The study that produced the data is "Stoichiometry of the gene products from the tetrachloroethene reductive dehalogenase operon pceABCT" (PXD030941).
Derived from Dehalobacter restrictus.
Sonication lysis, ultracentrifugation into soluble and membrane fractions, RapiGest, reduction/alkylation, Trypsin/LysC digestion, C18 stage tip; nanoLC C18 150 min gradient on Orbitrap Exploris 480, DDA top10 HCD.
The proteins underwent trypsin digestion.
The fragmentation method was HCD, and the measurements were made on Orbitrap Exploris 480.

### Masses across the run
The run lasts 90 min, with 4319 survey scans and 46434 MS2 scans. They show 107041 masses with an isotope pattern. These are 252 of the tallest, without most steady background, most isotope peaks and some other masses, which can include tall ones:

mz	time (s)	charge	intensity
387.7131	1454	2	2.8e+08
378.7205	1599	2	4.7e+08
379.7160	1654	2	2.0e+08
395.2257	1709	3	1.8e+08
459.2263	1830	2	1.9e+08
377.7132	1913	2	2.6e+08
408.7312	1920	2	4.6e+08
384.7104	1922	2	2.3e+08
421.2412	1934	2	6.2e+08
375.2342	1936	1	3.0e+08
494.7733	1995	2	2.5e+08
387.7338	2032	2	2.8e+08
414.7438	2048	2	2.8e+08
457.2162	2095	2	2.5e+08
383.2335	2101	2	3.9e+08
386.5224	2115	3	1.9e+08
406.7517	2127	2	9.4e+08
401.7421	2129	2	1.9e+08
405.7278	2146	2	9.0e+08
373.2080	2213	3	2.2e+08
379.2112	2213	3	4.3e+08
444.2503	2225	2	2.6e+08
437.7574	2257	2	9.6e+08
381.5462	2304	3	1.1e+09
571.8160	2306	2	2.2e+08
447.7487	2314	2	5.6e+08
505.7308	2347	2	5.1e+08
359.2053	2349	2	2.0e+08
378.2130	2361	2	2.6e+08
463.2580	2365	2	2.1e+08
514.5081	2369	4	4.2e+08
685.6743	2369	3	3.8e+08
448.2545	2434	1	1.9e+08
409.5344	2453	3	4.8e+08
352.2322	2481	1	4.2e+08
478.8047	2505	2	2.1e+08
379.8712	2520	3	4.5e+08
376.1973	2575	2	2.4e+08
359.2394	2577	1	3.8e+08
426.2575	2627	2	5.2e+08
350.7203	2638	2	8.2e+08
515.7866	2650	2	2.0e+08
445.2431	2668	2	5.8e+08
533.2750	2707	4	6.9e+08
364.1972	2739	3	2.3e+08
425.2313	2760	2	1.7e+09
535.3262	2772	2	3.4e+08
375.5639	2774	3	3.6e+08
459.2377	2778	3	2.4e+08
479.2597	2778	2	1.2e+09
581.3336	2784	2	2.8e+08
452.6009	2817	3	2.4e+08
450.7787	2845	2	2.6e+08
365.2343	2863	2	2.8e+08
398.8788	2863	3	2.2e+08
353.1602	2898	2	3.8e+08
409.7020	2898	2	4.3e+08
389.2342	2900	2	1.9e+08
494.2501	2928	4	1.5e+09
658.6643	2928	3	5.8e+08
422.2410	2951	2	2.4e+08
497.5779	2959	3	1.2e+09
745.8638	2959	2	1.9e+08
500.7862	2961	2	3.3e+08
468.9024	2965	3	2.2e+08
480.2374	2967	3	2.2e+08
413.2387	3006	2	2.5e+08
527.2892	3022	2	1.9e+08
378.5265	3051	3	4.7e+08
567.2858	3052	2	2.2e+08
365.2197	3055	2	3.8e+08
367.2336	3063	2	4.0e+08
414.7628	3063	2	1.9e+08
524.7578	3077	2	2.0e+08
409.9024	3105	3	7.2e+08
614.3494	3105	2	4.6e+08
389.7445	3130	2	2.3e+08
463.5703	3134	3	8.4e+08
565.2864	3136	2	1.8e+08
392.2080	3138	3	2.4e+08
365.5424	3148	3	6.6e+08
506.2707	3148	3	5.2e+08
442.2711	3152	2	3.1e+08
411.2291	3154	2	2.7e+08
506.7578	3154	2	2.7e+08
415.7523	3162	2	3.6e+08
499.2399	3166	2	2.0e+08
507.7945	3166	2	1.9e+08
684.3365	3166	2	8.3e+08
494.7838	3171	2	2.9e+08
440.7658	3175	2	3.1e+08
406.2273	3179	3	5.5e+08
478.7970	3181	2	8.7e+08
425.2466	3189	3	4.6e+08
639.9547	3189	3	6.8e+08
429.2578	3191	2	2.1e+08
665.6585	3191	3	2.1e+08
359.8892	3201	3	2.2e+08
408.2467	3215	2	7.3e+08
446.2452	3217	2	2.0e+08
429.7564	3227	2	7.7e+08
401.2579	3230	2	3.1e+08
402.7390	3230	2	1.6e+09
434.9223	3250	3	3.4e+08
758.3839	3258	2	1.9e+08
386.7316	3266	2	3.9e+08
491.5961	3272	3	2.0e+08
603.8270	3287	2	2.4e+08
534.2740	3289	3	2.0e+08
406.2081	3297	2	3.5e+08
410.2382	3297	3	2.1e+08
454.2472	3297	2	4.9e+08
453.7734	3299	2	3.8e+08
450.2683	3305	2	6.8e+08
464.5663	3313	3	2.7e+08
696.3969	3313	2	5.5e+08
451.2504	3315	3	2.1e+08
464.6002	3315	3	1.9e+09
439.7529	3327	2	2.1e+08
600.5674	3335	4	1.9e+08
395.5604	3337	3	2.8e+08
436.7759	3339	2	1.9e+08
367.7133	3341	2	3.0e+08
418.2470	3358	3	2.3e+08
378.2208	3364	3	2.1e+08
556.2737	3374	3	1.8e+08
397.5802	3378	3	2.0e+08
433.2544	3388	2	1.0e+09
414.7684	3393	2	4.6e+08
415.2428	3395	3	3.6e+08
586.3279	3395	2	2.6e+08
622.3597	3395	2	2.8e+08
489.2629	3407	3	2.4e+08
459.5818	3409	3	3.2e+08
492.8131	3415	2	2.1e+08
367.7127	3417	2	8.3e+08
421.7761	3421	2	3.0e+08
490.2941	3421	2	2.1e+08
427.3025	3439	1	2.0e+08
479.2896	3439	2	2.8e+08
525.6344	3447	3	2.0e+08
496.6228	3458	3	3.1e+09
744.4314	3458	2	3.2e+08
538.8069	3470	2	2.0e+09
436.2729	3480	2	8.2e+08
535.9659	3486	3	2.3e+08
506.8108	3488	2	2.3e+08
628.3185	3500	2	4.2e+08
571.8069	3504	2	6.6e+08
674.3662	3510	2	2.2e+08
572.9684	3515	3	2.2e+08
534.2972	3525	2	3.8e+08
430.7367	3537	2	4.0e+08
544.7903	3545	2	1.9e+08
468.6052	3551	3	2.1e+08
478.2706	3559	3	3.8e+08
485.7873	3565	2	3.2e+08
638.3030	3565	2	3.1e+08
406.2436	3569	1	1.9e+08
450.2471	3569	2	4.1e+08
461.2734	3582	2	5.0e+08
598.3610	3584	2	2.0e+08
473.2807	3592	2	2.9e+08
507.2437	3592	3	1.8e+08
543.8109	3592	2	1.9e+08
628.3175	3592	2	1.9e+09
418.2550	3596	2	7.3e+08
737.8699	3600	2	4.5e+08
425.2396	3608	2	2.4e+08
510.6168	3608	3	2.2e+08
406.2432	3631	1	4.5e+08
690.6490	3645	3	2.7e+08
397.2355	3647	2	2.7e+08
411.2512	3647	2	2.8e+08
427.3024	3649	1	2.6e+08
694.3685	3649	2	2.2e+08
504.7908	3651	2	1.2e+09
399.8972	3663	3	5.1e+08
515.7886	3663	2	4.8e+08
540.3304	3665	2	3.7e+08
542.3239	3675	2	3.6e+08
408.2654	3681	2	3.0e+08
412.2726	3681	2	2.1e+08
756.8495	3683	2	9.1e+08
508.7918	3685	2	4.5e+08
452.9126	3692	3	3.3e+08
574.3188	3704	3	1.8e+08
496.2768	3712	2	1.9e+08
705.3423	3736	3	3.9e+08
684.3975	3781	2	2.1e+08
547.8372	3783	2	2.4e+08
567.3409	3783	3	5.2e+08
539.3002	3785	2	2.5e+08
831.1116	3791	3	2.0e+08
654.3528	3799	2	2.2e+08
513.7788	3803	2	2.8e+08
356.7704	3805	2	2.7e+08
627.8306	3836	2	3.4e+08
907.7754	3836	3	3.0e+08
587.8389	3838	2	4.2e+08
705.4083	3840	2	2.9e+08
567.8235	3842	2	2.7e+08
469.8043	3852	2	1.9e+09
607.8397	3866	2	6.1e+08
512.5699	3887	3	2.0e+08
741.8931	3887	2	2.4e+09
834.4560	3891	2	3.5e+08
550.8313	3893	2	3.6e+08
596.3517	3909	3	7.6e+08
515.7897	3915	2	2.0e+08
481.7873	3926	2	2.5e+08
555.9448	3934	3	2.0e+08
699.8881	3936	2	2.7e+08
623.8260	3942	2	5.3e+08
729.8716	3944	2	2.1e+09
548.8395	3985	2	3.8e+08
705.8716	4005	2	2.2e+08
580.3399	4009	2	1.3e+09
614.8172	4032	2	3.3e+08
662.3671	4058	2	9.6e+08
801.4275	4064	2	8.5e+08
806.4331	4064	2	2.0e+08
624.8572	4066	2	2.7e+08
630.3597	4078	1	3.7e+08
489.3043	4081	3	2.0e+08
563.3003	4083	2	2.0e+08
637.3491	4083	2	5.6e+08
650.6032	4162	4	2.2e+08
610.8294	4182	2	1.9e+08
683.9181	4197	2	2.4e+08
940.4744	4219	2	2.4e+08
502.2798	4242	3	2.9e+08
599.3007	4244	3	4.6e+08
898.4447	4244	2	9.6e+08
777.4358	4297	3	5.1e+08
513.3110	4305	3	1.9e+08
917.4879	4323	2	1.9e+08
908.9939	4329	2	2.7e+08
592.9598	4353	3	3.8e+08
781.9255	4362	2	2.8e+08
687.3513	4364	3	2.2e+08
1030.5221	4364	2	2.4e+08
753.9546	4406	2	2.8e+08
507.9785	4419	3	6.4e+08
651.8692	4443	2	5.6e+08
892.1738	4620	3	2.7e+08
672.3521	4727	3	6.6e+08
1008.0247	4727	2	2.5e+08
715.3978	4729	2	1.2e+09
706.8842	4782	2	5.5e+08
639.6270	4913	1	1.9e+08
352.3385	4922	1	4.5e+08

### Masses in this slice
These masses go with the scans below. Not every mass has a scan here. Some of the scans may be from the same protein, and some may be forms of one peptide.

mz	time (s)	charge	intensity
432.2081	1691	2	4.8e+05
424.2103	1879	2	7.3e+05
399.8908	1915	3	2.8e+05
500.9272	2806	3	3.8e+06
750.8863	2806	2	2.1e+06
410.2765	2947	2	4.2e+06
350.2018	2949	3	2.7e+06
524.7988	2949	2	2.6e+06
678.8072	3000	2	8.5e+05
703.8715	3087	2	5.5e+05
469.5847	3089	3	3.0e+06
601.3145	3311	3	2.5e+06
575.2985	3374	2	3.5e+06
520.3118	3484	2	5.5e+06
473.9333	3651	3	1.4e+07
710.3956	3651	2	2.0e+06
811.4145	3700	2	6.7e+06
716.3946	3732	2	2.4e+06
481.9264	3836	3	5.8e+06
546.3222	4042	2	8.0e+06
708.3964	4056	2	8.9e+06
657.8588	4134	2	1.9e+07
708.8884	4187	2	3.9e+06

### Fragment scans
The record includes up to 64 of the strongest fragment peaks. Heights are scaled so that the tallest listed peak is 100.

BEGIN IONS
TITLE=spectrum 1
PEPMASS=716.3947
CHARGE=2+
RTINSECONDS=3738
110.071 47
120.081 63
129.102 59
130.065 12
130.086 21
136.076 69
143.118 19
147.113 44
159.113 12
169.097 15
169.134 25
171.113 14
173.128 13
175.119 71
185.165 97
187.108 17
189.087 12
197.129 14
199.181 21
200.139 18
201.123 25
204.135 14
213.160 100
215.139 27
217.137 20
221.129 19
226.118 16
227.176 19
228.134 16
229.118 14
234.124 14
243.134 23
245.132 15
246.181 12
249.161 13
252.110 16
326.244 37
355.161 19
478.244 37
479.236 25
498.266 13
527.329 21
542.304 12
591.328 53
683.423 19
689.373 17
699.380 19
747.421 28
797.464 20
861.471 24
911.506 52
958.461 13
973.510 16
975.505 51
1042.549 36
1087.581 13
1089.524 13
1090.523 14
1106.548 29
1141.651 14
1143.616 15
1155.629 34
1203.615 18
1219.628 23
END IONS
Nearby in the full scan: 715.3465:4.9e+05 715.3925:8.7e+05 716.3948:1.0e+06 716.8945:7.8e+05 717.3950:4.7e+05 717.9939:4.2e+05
Leading candidate: IVLMNNGVLGM(ox)VR (prob. 99%)
Matched peaks: y1+ 175.119, y4+ 478.244, y5+ 591.328, y7+ 747.421, y9+ 975.505, y10+ 1106.548, y11+ 1219.628, b2+ 213.160, b3+ 326.244, y5-CH4SO+ 527.329, y7-CH4SO+ 683.423, y8-CH4SO+ 797.464, y9-CH4SO+ 911.506, y10-CH4SO+ 1042.549, y10-NH3+ 1089.524, y11-CH4SO+ 1155.629, a2+ 185.165, y10-NH3+ isotope 1090.523

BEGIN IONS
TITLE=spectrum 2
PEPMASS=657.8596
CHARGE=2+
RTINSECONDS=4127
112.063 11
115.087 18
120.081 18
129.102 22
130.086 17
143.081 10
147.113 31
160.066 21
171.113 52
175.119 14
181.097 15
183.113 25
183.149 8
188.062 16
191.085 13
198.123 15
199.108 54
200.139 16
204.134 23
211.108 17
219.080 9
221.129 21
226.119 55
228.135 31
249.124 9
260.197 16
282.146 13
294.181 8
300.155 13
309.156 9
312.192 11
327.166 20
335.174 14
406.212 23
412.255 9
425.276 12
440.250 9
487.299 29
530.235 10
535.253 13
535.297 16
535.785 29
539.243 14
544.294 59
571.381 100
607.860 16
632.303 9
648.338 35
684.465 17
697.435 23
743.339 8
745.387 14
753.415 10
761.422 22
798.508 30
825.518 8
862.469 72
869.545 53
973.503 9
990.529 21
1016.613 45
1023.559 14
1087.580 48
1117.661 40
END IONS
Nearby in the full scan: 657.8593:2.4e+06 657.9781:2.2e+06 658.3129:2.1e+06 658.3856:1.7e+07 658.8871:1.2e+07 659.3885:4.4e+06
Leading candidate: LNPQTILEAMGK (prob. 99%)
Matched peaks: y1+ 147.113, y2+ 204.134, y3+ 335.174, y4+ 406.212, y5+ 535.253, y6+ 648.338, y7+ 761.422, y8+ 862.469, y9+ 990.529, y10+ 1087.580, y10++ 544.294, b2+ 228.135, y1-H2O+ 129.102, y1-NH3+ 130.086, y9-NH3+ 973.503, y10-NH3++ 535.785, b2-NH3+ 211.108, a2+ 200.139, PQT-H2O internal 309.156, PQT internal 327.166, PQTI internal 440.250

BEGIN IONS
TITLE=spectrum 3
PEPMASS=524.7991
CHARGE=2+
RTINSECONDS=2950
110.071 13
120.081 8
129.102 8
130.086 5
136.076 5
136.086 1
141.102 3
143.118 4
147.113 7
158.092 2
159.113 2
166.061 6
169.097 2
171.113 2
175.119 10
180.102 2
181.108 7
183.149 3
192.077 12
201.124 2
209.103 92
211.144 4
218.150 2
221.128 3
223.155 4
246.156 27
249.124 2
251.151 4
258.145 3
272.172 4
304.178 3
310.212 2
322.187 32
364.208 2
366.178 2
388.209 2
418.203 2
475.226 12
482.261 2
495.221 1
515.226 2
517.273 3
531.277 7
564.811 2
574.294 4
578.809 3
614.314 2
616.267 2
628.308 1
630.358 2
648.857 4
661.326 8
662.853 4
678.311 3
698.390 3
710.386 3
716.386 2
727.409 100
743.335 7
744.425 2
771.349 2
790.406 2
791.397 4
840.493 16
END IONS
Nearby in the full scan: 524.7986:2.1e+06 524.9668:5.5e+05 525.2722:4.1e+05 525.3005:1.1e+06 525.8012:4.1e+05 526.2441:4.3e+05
Leading candidate: AHIPIVGDAR (prob. 99%)
Matched peaks: y1+ 175.119, y2+ 246.156, y4+ 418.203, y5+ 517.273, y6+ 630.358, y7+ 727.409, y7++ 364.208, y8+ 840.493, b2+ 209.103, b3+ 322.187, y1-NH3+ 158.092, y7-NH3+ 710.386, b3-H2O+ 304.178, a2+ 181.108, IP-CO internal 183.149, IP internal 211.144, HI-CO internal 223.155, HI internal 251.151, PIV internal 310.212, PIVGD internal 482.261, immonium H 110.071
Likely co-fragmented peptide: TFEHIDPASVGNER, 3+, precursor 524.59. Ions: b2+ 249.124, y4+ 475.226, b4+ 515.226, y5+ 574.294, b5+ 628.308, y6+ 661.326, b6+ 743.335

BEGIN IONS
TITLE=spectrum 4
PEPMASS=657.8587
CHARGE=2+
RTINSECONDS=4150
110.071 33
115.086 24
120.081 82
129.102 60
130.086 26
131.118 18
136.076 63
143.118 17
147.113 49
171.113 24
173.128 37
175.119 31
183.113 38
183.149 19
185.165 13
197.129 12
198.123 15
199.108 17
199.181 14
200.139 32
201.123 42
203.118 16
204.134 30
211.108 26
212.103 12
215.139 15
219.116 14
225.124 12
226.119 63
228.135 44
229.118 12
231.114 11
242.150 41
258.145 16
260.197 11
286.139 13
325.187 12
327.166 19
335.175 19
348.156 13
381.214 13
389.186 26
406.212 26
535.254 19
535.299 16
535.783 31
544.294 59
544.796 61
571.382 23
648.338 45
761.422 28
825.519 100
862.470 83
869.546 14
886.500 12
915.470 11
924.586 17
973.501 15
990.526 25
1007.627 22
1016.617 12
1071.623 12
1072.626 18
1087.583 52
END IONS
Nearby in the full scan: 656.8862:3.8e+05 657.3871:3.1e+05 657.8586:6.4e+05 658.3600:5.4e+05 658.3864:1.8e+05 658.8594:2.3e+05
Same precursor as scan 2 and at about the same time. Recurring here: scan 2's y4+, y5+, y6+, y7+, y8+, y9+, y10+ and y10++.
Leading candidate: LNPQTILEAMGK (prob. 99%)
Matched peaks: y1+ 147.113, y2+ 204.134, y3+ 335.175, y4+ 406.212, y5+ 535.254, y6+ 648.338, y7+ 761.422, y7++ 381.214, y8+ 862.470, y9+ 990.526, y10+ 1087.583, y10++ 544.294, b2+ 228.135, b3+ 325.187, y1-H2O+ 129.102, y1-NH3+ 130.086, y4-NH3+ 389.186, y9-NH3+ 973.501, y10-NH3++ 535.783, b2-NH3+ 211.108, a2+ 200.139, PQT internal 327.166, y10++ isotope 544.796

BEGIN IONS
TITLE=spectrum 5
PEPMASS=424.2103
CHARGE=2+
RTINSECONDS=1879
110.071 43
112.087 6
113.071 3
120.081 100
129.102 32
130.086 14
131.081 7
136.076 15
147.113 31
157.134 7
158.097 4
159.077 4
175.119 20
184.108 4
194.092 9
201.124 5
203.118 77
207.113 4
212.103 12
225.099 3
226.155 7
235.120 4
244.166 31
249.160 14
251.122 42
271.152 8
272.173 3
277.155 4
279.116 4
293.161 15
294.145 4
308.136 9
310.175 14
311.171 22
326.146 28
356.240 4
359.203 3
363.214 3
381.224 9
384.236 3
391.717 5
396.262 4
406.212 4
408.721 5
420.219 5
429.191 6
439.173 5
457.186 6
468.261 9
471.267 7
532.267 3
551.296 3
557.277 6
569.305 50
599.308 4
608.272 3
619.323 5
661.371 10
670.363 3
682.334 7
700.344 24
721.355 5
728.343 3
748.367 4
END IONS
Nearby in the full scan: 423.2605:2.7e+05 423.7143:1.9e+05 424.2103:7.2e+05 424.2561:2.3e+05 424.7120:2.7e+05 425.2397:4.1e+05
Leading candidate: FMTSHPK (prob. 99%)
Matched peaks: y1+ 147.113, y2+ 244.166, y3+ 381.224, y4+ 468.261, y5+ 569.305, y6+ 700.344, b2+ 279.116, y1-H2O+ 129.102, y1-NH3+ 130.086, y2-H2O+ 226.155, y3-H2O+ 363.214, y5-H2O+ 551.296, y6-H2O+ 682.334, a2+ 251.122, SH internal 225.099, HP internal 235.120, TSH-H2O internal 308.136, TSH internal 326.146, MTSH internal 457.186, immonium H 110.071, immonium F 120.081

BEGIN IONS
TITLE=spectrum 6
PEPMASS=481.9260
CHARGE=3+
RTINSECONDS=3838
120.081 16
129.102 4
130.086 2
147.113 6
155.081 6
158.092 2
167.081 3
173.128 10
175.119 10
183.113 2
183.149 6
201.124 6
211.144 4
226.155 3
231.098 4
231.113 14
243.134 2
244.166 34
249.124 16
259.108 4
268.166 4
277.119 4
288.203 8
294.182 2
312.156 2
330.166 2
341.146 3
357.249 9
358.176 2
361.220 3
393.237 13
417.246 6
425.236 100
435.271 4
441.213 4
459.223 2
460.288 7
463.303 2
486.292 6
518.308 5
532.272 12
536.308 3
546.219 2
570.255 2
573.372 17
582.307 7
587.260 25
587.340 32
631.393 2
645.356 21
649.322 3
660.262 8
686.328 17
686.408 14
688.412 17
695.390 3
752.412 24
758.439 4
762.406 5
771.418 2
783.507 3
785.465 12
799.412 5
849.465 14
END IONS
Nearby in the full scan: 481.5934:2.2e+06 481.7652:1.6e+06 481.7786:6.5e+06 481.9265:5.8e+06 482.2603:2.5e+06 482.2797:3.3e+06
Leading candidate: SRPMDVILDEIR (prob. 99%)
Matched peaks: y1+ 175.119, y2+ 288.203, y3+ 417.246, y4+ 532.272, y5+ 645.356, y6+ 758.439, b5+ 587.260, b6+ 686.328, b7+ 799.412, y1-NH3+ 158.092, a7+ 771.418
Likely co-fragmented peptide: IPGIM(ox)FLR, 2+, precursor 481.78. Ions: b2+ 211.144, b3+ 268.166, y3+ 435.271, y4+ 582.307, y5+ 695.390, y6+ 752.412, y7+ 849.465

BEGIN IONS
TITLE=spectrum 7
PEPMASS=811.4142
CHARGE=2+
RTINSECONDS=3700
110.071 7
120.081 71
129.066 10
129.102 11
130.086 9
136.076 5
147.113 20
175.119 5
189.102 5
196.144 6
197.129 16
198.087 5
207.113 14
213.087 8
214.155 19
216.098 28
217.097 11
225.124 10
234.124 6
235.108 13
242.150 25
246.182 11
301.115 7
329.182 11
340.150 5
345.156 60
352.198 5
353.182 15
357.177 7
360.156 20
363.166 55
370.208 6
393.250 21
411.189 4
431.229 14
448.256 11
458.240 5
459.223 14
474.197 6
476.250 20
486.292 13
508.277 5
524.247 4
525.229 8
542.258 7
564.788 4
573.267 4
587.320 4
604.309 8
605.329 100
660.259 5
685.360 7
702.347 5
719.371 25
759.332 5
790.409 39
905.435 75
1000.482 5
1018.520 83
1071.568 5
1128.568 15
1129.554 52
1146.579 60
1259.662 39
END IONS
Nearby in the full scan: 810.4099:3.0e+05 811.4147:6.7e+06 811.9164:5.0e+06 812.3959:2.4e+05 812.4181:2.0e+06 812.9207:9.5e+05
Leading candidate: FSQIQLDANPDFVK (prob. 99%)
Matched peaks: y1+ 147.113, y2+ 246.182, y3+ 393.250, y4+ 508.277, y5+ 605.329, y6+ 719.371, y7+ 790.409, y8+ 905.435, y9+ 1018.520, y10+ 1146.579, y11+ 1259.662, b2+ 235.108, b3+ 363.166, b4+ 476.250, b5+ 604.309, y1-H2O+ 129.102, y1-NH3+ 130.086, y5-H2O+ 587.320, y6-NH3+ 702.347, y10-H2O+ 1128.568, y10-NH3+ 1129.554, y10-H2O++ 564.788, y12-H2O++ 685.360, b2-H2O+ 217.097, b3-H2O+ 345.156, b4-H2O+ 458.240, b4-NH3+ 459.223, b9-NH3+ 1000.482, a2+ 207.113, a4+ 448.256, SQ-H2O internal 198.087, PD internal 213.087, QI-CO internal 214.155, SQ internal 216.098, QI internal 242.150, DAN internal 301.115, SQI internal 329.182, QLD internal 357.177, PDF internal 360.156, QIQ internal 370.208, NPDF internal 474.197, immonium F 120.081

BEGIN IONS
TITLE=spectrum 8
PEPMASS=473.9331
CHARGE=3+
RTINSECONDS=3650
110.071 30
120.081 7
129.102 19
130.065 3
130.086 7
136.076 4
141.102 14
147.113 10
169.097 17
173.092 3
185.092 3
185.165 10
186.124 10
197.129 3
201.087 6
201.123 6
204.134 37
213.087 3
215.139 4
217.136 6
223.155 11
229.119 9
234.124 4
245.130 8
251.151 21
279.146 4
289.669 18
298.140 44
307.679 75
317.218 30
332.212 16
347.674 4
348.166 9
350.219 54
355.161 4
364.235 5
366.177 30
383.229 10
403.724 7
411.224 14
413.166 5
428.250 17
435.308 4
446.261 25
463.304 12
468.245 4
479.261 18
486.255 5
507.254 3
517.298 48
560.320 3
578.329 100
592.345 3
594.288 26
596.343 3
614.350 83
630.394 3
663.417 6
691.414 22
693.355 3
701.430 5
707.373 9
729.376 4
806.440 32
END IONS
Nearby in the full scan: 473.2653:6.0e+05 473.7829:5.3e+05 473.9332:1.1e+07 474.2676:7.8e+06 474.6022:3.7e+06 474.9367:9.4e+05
Leading candidate: VIHIDIDPAEIGK (prob. 99%)
Matched peaks: y1+ 147.113, y2+ 204.134, y3+ 317.218, y4+ 446.261, y5+ 517.298, y6+ 614.350, y6++ 307.679, y7+ 729.376, b3+ 350.219, b4+ 463.304, b5+ 578.329, b5++ 289.669, b6+ 691.414, b7+ 806.440, b7++ 403.724, y1-H2O+ 129.102, y1-NH3+ 130.086, y2-H2O+ 186.124, y4-H2O+ 428.250, y6-H2O+ 596.343, b5-H2O+ 560.320, a2+ 185.165, a4+ 435.308, a6+ 663.417, PA-CO internal 141.102, PA internal 169.097, AE-CO internal 173.092, DP-CO internal 185.092, AE internal 201.087, ID-CO internal 201.123, DP internal 213.087, IH-CO internal 223.155, ID internal 229.119, IH internal 251.151, PAE internal 298.140, IHI internal 364.235, HID internal 366.177, PAEI internal 411.224, DPAE internal 413.166, PAEIG internal 468.245, IHID internal 479.261, immonium H 110.071

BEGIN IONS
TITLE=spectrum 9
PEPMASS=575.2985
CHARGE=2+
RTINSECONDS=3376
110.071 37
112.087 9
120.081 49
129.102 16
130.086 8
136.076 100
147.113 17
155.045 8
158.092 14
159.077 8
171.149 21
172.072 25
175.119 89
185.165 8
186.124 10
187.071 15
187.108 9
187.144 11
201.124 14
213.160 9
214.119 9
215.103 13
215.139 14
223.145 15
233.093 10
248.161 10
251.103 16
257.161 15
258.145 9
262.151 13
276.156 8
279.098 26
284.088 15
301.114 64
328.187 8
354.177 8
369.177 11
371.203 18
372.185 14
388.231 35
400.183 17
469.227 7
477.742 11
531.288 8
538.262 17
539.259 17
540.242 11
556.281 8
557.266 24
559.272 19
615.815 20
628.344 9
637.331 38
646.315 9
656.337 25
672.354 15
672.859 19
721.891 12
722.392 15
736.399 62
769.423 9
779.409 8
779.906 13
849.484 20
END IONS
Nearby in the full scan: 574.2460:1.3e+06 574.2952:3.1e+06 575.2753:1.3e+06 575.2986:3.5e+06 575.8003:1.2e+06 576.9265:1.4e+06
Leading candidate: GNEIVVFESR (prob. 99%)
Matched peaks: y1+ 175.119, y2+ 262.151, y4+ 538.262, y5+ 637.331, y6+ 736.399, y7+ 849.484, b2+ 172.072, b3+ 301.114, y1-NH3+ 158.092, b2-NH3+ 155.045, b3-NH3+ 284.088, immonium R-NH3 112.087, immonium F 120.081

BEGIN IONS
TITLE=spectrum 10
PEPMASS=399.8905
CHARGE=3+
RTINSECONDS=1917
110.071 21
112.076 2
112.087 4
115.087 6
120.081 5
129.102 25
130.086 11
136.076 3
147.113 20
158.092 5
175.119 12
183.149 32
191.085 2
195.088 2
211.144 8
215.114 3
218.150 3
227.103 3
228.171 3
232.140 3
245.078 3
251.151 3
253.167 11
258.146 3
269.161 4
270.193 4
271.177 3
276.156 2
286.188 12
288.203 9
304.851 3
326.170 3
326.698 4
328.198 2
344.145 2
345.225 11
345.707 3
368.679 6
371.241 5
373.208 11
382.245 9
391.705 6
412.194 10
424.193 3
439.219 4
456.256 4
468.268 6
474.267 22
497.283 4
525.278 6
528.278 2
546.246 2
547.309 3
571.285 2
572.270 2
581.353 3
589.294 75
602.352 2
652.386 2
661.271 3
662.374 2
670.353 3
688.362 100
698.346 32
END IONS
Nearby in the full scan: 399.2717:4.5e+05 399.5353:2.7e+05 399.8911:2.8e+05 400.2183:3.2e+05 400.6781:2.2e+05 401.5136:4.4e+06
Leading candidate: no reliable match

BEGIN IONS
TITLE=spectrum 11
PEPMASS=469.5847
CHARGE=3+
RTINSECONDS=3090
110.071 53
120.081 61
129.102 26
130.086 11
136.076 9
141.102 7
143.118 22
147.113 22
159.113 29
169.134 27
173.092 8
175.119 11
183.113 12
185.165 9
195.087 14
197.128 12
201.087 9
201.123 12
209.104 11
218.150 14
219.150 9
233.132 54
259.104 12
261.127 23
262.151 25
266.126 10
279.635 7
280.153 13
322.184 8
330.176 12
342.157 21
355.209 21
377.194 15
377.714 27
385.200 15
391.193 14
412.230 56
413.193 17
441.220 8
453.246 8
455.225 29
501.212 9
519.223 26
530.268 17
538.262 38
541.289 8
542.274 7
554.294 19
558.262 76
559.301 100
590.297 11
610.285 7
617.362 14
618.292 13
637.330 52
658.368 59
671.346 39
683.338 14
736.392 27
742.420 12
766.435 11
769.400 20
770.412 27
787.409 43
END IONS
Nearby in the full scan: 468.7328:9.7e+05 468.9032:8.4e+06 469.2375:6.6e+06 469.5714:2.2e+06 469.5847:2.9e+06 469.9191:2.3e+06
Against scan 9, the neutral mass is about 257.15 Da heavier. Recurring here: that scan's y1+, y2+, y4+, y5+ and y6+. Shifted by that mass: that scan's b3+ to 558.262 (b5+ here).
Leading candidate: TRGNEIVVFESR (prob. 99%)
Matched peaks: y1+ 175.119, y2+ 262.151, y3+ 391.193, y4+ 538.262, y5+ 637.330, y6+ 736.392, b5+ 558.262, b5++ 279.635, b6+ 671.346, b7+ 770.412, b7-NH3++ 377.194, a5+ 530.268, a7+ 742.420, immonium F 120.081
Likely co-fragmented peptide: M(ox)LSGGGVEVFGHAK, 3+, precursor 468.90. Ions: y1+ 147.113, y2+ 218.150, b2+ 261.127, y3+ 355.209, y4+ 412.230, b6+ 519.223, y5+ 559.301, b7+ 618.292, y6+ 658.368, y7+ 787.409

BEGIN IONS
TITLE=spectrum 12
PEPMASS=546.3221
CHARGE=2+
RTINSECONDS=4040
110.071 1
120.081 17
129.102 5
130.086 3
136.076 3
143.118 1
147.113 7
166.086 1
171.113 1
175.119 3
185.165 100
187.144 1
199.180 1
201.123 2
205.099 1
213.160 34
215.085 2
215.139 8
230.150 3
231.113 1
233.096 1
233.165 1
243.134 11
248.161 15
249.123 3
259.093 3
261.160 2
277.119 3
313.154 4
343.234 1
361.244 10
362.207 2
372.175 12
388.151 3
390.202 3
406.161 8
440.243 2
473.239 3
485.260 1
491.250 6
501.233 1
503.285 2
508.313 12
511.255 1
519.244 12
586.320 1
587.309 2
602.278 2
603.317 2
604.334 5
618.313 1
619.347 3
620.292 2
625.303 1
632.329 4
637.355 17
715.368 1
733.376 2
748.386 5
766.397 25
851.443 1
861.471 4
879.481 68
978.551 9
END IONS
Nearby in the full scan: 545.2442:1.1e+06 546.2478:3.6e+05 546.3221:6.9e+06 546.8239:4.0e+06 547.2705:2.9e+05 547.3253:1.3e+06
Leading candidate: LVLEEFLTK (prob. 99%)
Matched peaks: y1+ 147.113, y2+ 248.161, y3+ 361.244, y4+ 508.313, y5+ 637.355, y6+ 766.397, y7+ 879.481, y7++ 440.243, y8+ 978.551, b2+ 213.160, y1-H2O+ 129.102, y1-NH3+ 130.086, y2-H2O+ 230.150, y3-H2O+ 343.234, y5-H2O+ 619.347, y6-H2O+ 748.386, y7-H2O+ 861.471, a2+ 185.165, LT-CO internal 187.144, LT internal 215.139, FL-CO internal 233.165, LE internal 243.134, EF-CO internal 249.123, EE internal 259.093, FL internal 261.160, EF internal 277.119, FLT internal 362.207, LEE internal 372.175, EEF-H2O internal 388.151, EFL internal 390.202, EEF internal 406.161, EFLT internal 491.250, LEEF internal 519.244, immonium F 120.081

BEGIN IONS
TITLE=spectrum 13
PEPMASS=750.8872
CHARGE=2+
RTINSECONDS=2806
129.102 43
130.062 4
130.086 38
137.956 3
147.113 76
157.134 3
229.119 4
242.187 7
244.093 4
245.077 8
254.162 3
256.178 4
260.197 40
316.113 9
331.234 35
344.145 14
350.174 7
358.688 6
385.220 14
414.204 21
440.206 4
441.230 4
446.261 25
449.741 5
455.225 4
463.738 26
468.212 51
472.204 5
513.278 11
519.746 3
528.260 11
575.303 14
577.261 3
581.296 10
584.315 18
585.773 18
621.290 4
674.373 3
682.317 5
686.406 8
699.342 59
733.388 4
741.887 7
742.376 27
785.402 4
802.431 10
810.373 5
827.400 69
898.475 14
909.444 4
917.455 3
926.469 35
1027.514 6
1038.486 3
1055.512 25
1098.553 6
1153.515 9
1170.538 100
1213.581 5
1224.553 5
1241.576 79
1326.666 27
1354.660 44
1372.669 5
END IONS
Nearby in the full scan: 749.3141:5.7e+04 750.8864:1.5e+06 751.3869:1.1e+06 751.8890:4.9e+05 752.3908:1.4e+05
Leading candidate: RVEQADQVEDALK (prob. 99%)
Matched peaks: y1+ 147.113, y2+ 260.197, y3+ 331.234, y4+ 446.261, y5+ 575.303, y6+ 674.373, y7+ 802.431, y8+ 917.455, b2+ 256.178, b3+ 385.220, b4+ 513.278, b5+ 584.315, b6+ 699.342, b6++ 350.174, b7+ 827.400, b7++ 414.204, b8+ 926.469, b8++ 463.738, b9+ 1055.512, b9++ 528.260, b10+ 1170.538, b10++ 585.773, b11+ 1241.576, b11++ 621.290, b12+ 1354.660, y1-H2O+ 129.102, y1-NH3+ 130.086, y2-H2O+ 242.187, y7-NH3+ 785.402, b6-NH3+ 682.317, b7-NH3+ 810.373, b8-NH3+ 909.444, b8-NH3++ 455.225, b9-NH3+ 1038.486, b9-NH3++ 519.746, b10-NH3+ 1153.515, b10-NH3++ 577.261, b11-NH3+ 1224.553, a8+ 898.475, a9+ 1027.514, a11+ 1213.581, a12+ 1326.666, precursor-H2O++ 741.887, precursor-NH3++ 742.376, VE internal 229.119, DQ internal 244.093, ED internal 245.077, EDA internal 316.113, VED internal 344.145, DQVE internal 472.204

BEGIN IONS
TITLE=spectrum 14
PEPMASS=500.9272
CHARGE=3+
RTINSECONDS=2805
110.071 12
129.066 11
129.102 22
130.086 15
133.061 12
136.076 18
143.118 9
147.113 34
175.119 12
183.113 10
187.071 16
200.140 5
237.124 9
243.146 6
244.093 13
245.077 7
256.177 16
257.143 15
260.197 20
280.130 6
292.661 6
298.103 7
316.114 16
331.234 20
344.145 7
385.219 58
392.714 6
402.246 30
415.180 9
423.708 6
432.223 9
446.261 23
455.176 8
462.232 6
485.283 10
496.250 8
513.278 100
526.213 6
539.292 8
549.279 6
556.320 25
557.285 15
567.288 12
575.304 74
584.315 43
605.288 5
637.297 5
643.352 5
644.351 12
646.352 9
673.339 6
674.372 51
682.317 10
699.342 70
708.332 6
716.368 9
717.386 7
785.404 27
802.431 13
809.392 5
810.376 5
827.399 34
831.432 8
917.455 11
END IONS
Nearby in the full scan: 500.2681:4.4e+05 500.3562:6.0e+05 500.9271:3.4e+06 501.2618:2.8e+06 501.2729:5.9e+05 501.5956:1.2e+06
Same neutral mass as scan 13, in a different charge state and at about the same time. The peaks in common include scan 13's y1+, y2+, y3+, y4+, y5+, y6+, y7+ and y8+.
Leading candidate: RVEQADQVEDALK (prob. 99%)
Matched peaks: y1+ 147.113, y2+ 260.197, y3+ 331.234, y4+ 446.261, y5+ 575.304, y6+ 674.372, y7+ 802.431, y8+ 917.455, b2+ 256.177, b3+ 385.219, b4+ 513.278, b4++ 257.143, b5+ 584.315, b5++ 292.661, b6+ 699.342, b7+ 827.399, y1-H2O+ 129.102, y1-NH3+ 130.086, y7-NH3+ 785.404, y7-H2O++ 392.714, b4-NH3+ 496.250, b5-NH3+ 567.288, b6-NH3+ 682.317, b7-H2O+ 809.392, b7-NH3+ 810.376, a4+ 485.283, a5+ 556.320, AD internal 187.071, DQ internal 244.093, ED internal 245.077, EDA-H2O internal 298.103, EDA internal 316.114, VED internal 344.145, VEDA internal 415.180

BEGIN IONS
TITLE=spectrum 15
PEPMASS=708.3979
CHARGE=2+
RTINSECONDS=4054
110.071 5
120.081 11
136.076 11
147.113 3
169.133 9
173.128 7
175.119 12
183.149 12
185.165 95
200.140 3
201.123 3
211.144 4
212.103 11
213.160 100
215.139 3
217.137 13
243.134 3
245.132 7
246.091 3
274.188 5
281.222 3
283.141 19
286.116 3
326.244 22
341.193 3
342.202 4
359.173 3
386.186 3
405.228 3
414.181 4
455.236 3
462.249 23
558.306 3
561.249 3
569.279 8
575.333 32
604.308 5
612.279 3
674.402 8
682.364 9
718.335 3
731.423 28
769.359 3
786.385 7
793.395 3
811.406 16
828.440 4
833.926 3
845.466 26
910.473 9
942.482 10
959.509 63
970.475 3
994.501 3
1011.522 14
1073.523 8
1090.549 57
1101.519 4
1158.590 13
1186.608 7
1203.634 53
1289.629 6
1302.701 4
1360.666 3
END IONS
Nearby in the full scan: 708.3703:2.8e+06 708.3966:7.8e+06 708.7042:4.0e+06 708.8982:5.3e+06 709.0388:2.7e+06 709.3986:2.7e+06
Against scan 1, this peptide measures about 15.99 Da lighter. The peaks in common include that scan's b2+, b3+ and y1+. Moved by the same mass: scan 1's y4+ to 462.249, y5+ to 575.333, y7+ to 731.423, y9+ to 959.509, y10+ to 1090.549.
Leading candidate: IVLMNNGVLGMVR (prob. 99%)
Matched peaks: y1+ 175.119, y2+ 274.188, y3+ 405.228, y4+ 462.249, y5+ 575.333, y6+ 674.402, y7+ 731.423, y8+ 845.466, y9+ 959.509, y10+ 1090.549, y11+ 1203.634, y12+ 1302.701, b2+ 213.160, b3+ 326.244, y5-NH3+ 558.306, y8-NH3+ 828.440, y9-NH3+ 942.482, y10-NH3+ 1073.523, y11-NH3+ 1186.608, a2+ 185.165, LM-CO internal 217.137, LM internal 245.132, MN internal 246.091, NNG internal 286.116, LMN internal 359.173
Likely co-fragmented peptide: VLEPLPNAMFTVELNNGHK, 3+, precursor 708.37. Ions: y1+ 147.113, y3+ 341.193, b3+ 342.202, y4+ 455.236, y5+ 569.279, y6+ 682.364, y7+ 811.406, y8+ 910.473, y9+ 1011.522, y10+ 1158.590, y11+ 1289.629, y12+ 1360.666

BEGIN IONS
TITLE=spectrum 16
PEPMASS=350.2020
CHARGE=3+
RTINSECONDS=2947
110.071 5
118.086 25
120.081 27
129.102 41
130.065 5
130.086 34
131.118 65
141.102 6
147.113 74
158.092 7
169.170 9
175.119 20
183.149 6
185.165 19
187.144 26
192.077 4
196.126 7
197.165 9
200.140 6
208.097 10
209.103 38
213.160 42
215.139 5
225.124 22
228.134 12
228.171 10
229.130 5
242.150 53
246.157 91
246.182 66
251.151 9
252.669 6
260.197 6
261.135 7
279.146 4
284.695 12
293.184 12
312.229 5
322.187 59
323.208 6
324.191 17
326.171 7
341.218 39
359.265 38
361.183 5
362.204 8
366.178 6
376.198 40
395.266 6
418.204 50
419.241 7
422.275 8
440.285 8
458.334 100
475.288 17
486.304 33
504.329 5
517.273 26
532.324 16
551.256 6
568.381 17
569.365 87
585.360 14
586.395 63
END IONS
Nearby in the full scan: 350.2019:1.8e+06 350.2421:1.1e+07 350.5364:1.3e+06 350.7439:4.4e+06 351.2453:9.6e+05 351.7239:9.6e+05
The same neutral mass as scan 3, at another charge and at about the same time. Recurring here: scan 3's b2+, b3+, y1+, y2+, y4+ and y5+.
Leading candidate: AHIPIVGDAR (prob. 99%)
Matched peaks: y1+ 175.119, y2+ 246.157, y3+ 361.183, y4+ 418.204, y5+ 517.273, b2+ 209.103, b3+ 322.187, b4+ 419.241, b5+ 532.324, y1-NH3+ 158.092, y2-NH3+ 229.130, a5+ 504.329, immonium H 110.071

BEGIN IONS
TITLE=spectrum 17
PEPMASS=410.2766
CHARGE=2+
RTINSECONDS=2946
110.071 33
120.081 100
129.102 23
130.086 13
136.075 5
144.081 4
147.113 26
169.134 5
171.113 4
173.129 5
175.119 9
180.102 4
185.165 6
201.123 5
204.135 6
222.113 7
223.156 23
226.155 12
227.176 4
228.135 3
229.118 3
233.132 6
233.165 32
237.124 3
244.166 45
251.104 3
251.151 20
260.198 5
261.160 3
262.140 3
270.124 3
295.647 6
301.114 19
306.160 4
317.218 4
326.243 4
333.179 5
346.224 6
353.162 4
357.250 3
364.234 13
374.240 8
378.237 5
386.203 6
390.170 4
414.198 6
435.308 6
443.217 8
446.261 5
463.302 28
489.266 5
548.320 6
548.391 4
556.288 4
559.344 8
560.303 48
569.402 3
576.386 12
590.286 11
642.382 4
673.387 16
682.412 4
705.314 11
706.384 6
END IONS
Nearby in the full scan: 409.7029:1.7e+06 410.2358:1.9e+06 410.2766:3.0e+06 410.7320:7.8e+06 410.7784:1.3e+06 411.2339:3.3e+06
Leading candidate: HILVIPK (prob. 50%) or HLLVIPK (prob. 50%)
I/L variants: identical fragment masses.
Matched peaks (best match): y1+ 147.113, y2+ 244.166, y3+ 357.250, y5+ 569.402, b2+ 251.151, b3+ 364.234, b4+ 463.302, b5+ 576.386, y1-H2O+ 129.102, y1-NH3+ 130.086, y2-H2O+ 226.155, b3-H2O+ 346.224, a2+ 223.156, a4+ 435.308, a5+ 548.391, ILV internal 326.243, immonium H 110.071

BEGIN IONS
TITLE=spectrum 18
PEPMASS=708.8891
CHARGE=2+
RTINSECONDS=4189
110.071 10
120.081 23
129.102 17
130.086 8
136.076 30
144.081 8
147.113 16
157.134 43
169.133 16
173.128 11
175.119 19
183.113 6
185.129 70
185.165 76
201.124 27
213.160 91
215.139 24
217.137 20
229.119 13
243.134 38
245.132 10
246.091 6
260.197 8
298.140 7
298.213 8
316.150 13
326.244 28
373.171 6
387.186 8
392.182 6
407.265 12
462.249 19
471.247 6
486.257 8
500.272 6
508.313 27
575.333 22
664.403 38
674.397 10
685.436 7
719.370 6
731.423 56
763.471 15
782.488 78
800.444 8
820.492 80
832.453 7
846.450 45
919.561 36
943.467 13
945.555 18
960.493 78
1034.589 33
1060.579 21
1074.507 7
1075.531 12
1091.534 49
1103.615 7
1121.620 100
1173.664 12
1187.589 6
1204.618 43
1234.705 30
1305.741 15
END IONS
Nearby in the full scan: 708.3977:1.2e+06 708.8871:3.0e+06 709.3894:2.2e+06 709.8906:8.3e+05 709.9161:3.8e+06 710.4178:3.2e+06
Compared with scan 15, the neutral mass is about 0.98 Da heavier. The peaks in common include scan 15's b2+, b3+, y1+, y4+, y5+, y6+ and y7+. Shifted by that mass: scan 15's y8+ to 846.450, y9+ to 960.493, y10+ to 1091.534, y11+ to 1204.618.
Leading candidate: IVLMNN(deam)GVLGMVR (prob. 99%)
Matched peaks: y1+ 175.119, y4+ 462.249, y5+ 575.333, y6+ 674.397, y7+ 731.423, y8+ 846.450, y9+ 960.493, y10+ 1091.534, y11+ 1204.618, b2+ 213.160, b3+ 326.244, y9-NH3+ 943.467, y10-NH3+ 1074.507, y11-NH3+ 1187.589, a2+ 185.165

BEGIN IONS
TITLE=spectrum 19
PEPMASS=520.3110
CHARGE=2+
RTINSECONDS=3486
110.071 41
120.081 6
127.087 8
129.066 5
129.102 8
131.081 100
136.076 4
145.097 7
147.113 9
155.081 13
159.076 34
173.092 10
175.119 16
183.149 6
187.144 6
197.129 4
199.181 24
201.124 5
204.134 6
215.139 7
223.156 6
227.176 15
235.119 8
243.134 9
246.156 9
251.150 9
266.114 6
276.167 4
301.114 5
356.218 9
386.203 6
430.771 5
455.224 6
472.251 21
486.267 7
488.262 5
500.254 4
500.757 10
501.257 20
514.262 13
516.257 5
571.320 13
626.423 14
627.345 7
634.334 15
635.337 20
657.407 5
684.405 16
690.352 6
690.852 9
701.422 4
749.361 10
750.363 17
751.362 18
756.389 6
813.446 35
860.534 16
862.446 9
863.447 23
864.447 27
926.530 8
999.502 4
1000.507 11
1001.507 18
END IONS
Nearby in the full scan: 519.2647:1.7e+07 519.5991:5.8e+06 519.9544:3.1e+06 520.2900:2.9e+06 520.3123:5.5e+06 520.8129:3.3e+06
Leading candidate: ILEIVPEAR (prob. 99%)
Matched peaks: y1+ 175.119, y2+ 246.156, y4+ 472.251, y5+ 571.320, y6+ 684.405, y7+ 813.446, y8+ 926.530, b2+ 227.176, b3+ 356.218, y4-NH3+ 455.224, a2+ 199.181

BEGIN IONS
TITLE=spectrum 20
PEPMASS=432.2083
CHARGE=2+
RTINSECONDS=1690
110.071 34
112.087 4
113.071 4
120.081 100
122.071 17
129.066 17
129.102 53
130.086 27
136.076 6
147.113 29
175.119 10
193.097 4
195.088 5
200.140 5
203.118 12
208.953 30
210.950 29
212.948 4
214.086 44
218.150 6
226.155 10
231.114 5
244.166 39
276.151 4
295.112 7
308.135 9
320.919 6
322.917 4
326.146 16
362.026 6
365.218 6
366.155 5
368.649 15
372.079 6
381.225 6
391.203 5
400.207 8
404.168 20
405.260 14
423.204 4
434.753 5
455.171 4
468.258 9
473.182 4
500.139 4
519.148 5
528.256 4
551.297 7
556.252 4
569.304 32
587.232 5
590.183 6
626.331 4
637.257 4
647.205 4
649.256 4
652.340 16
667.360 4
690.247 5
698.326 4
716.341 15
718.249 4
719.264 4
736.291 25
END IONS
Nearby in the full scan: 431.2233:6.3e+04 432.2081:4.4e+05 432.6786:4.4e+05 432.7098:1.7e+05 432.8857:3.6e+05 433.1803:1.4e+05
Against scan 5, the neutral mass is about 16.00 Da heavier. Shared peaks include that scan's y1+, y2+, y3+, y4+ and y5+. Shifted by that mass: that scan's b2+ to 295.112, y6+ to 716.341.
Leading candidate: FM(ox)TSHPK (prob. 99%)
Matched peaks: y1+ 147.113, y2+ 244.166, y3+ 381.225, y4+ 468.258, y5+ 569.304, y6+ 716.341, b2+ 295.112, y1-H2O+ 129.102, y1-NH3+ 130.086, y2-H2O+ 226.155, y5-H2O+ 551.297, y5-H2O++ 276.151, y6-CH4SO+ 652.340, y6-H2O+ 698.326, b2-CH4SO+ 231.114, b5-CH4SO+ 556.252, precursor-CH4SO++ 400.207, precursor-H2O++ 423.204, TSH-H2O internal 308.135, TSH internal 326.146, M(ox)TSH internal 473.182, immonium H 110.071, immonium F 120.081

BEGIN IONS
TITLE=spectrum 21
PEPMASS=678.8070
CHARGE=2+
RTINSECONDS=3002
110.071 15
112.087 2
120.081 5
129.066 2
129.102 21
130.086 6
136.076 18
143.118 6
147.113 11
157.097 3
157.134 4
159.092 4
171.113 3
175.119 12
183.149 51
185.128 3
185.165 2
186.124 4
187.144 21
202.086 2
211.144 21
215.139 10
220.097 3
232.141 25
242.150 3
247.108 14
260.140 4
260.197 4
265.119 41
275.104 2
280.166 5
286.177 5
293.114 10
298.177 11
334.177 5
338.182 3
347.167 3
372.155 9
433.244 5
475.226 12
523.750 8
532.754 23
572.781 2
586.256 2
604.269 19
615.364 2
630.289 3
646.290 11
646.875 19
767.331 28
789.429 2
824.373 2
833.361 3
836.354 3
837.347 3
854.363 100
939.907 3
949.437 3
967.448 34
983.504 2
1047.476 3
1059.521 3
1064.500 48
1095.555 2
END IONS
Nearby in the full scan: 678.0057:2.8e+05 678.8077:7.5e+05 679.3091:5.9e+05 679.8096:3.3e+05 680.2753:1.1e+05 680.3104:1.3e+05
Leading candidate: EYPLSYEQDGR (prob. 99%)
Matched peaks: y1+ 175.119, y2+ 232.141, y3+ 347.167, y4+ 475.226, y5+ 604.269, y6+ 767.331, y7+ 854.363, y8+ 967.448, y9+ 1064.500, y9++ 532.754, b2+ 293.114, y5-H2O+ 586.256, y7-H2O+ 836.354, y8-H2O+ 949.437, y9-NH3+ 1047.476, y9-H2O++ 523.750, b2-H2O+ 275.104, b3-H2O+ 372.155, a2+ 265.119, PL-CO internal 183.149, PL internal 211.144, PLS-H2O internal 280.166, PLS internal 298.177, immonium R-NH3 112.087, immonium Y 136.076

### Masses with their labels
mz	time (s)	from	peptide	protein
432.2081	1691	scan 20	FM(ox)TSHPK	miaB
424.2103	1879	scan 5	FMTSHPK	miaB
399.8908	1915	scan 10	not assigned	-
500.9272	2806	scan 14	RVEQADQVEDALK	ilvB
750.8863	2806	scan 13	RVEQADQVEDALK	ilvB
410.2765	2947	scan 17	HILVIPK (I or L uncertain)	-
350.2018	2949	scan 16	AHIPIVGDAR	ilvB
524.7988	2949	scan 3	AHIPIVGDAR	ilvB
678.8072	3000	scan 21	EYPLSYEQDGR	ilvB
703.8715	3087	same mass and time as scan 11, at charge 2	TRGNEIVVFESR	miaB
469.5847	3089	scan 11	TRGNEIVVFESR	miaB
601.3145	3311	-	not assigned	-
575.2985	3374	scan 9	GNEIVVFESR	miaB
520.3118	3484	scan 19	ILEIVPEAR	miaB
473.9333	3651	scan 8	VIHIDIDPAEIGK	ilvB
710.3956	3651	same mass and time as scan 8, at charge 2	VIHIDIDPAEIGK	ilvB
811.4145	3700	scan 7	FSQIQLDANPDFVK	ilvB
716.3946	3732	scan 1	IVLMNNGVLGM(ox)VR	ilvB
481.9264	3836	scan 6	SRPMDVILDEIR	miaB
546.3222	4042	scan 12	LVLEEFLTK	ilvB
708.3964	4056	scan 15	IVLMNNGVLGMVR	ilvB
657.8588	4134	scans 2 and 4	LNPQTILEAMGK	ilvB
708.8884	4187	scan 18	IVLMNN(deam)GVLGMVR	ilvB

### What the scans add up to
- Scans 1, 2, 3, 4, 7, 8, 12, 13, 14, 15, 16, 18 and 21: 8 peptides of Acetolactate synthase (ilvB, A0A857DJV9). These scans cover residues 323-335, 339-357, 376-398, 485-497, 508-521 and 532-544 of its 583 residues.
- Scans 5, 6, 9, 11, 19 and 20: 5 peptides of tRNA-2-methylthio-N(6)-dimethylallyladenosine synthase (miaB, A0A857DJH1). These scans cover residues 179-190, 238-244, 295-303 and 406-417 of its 444 residues.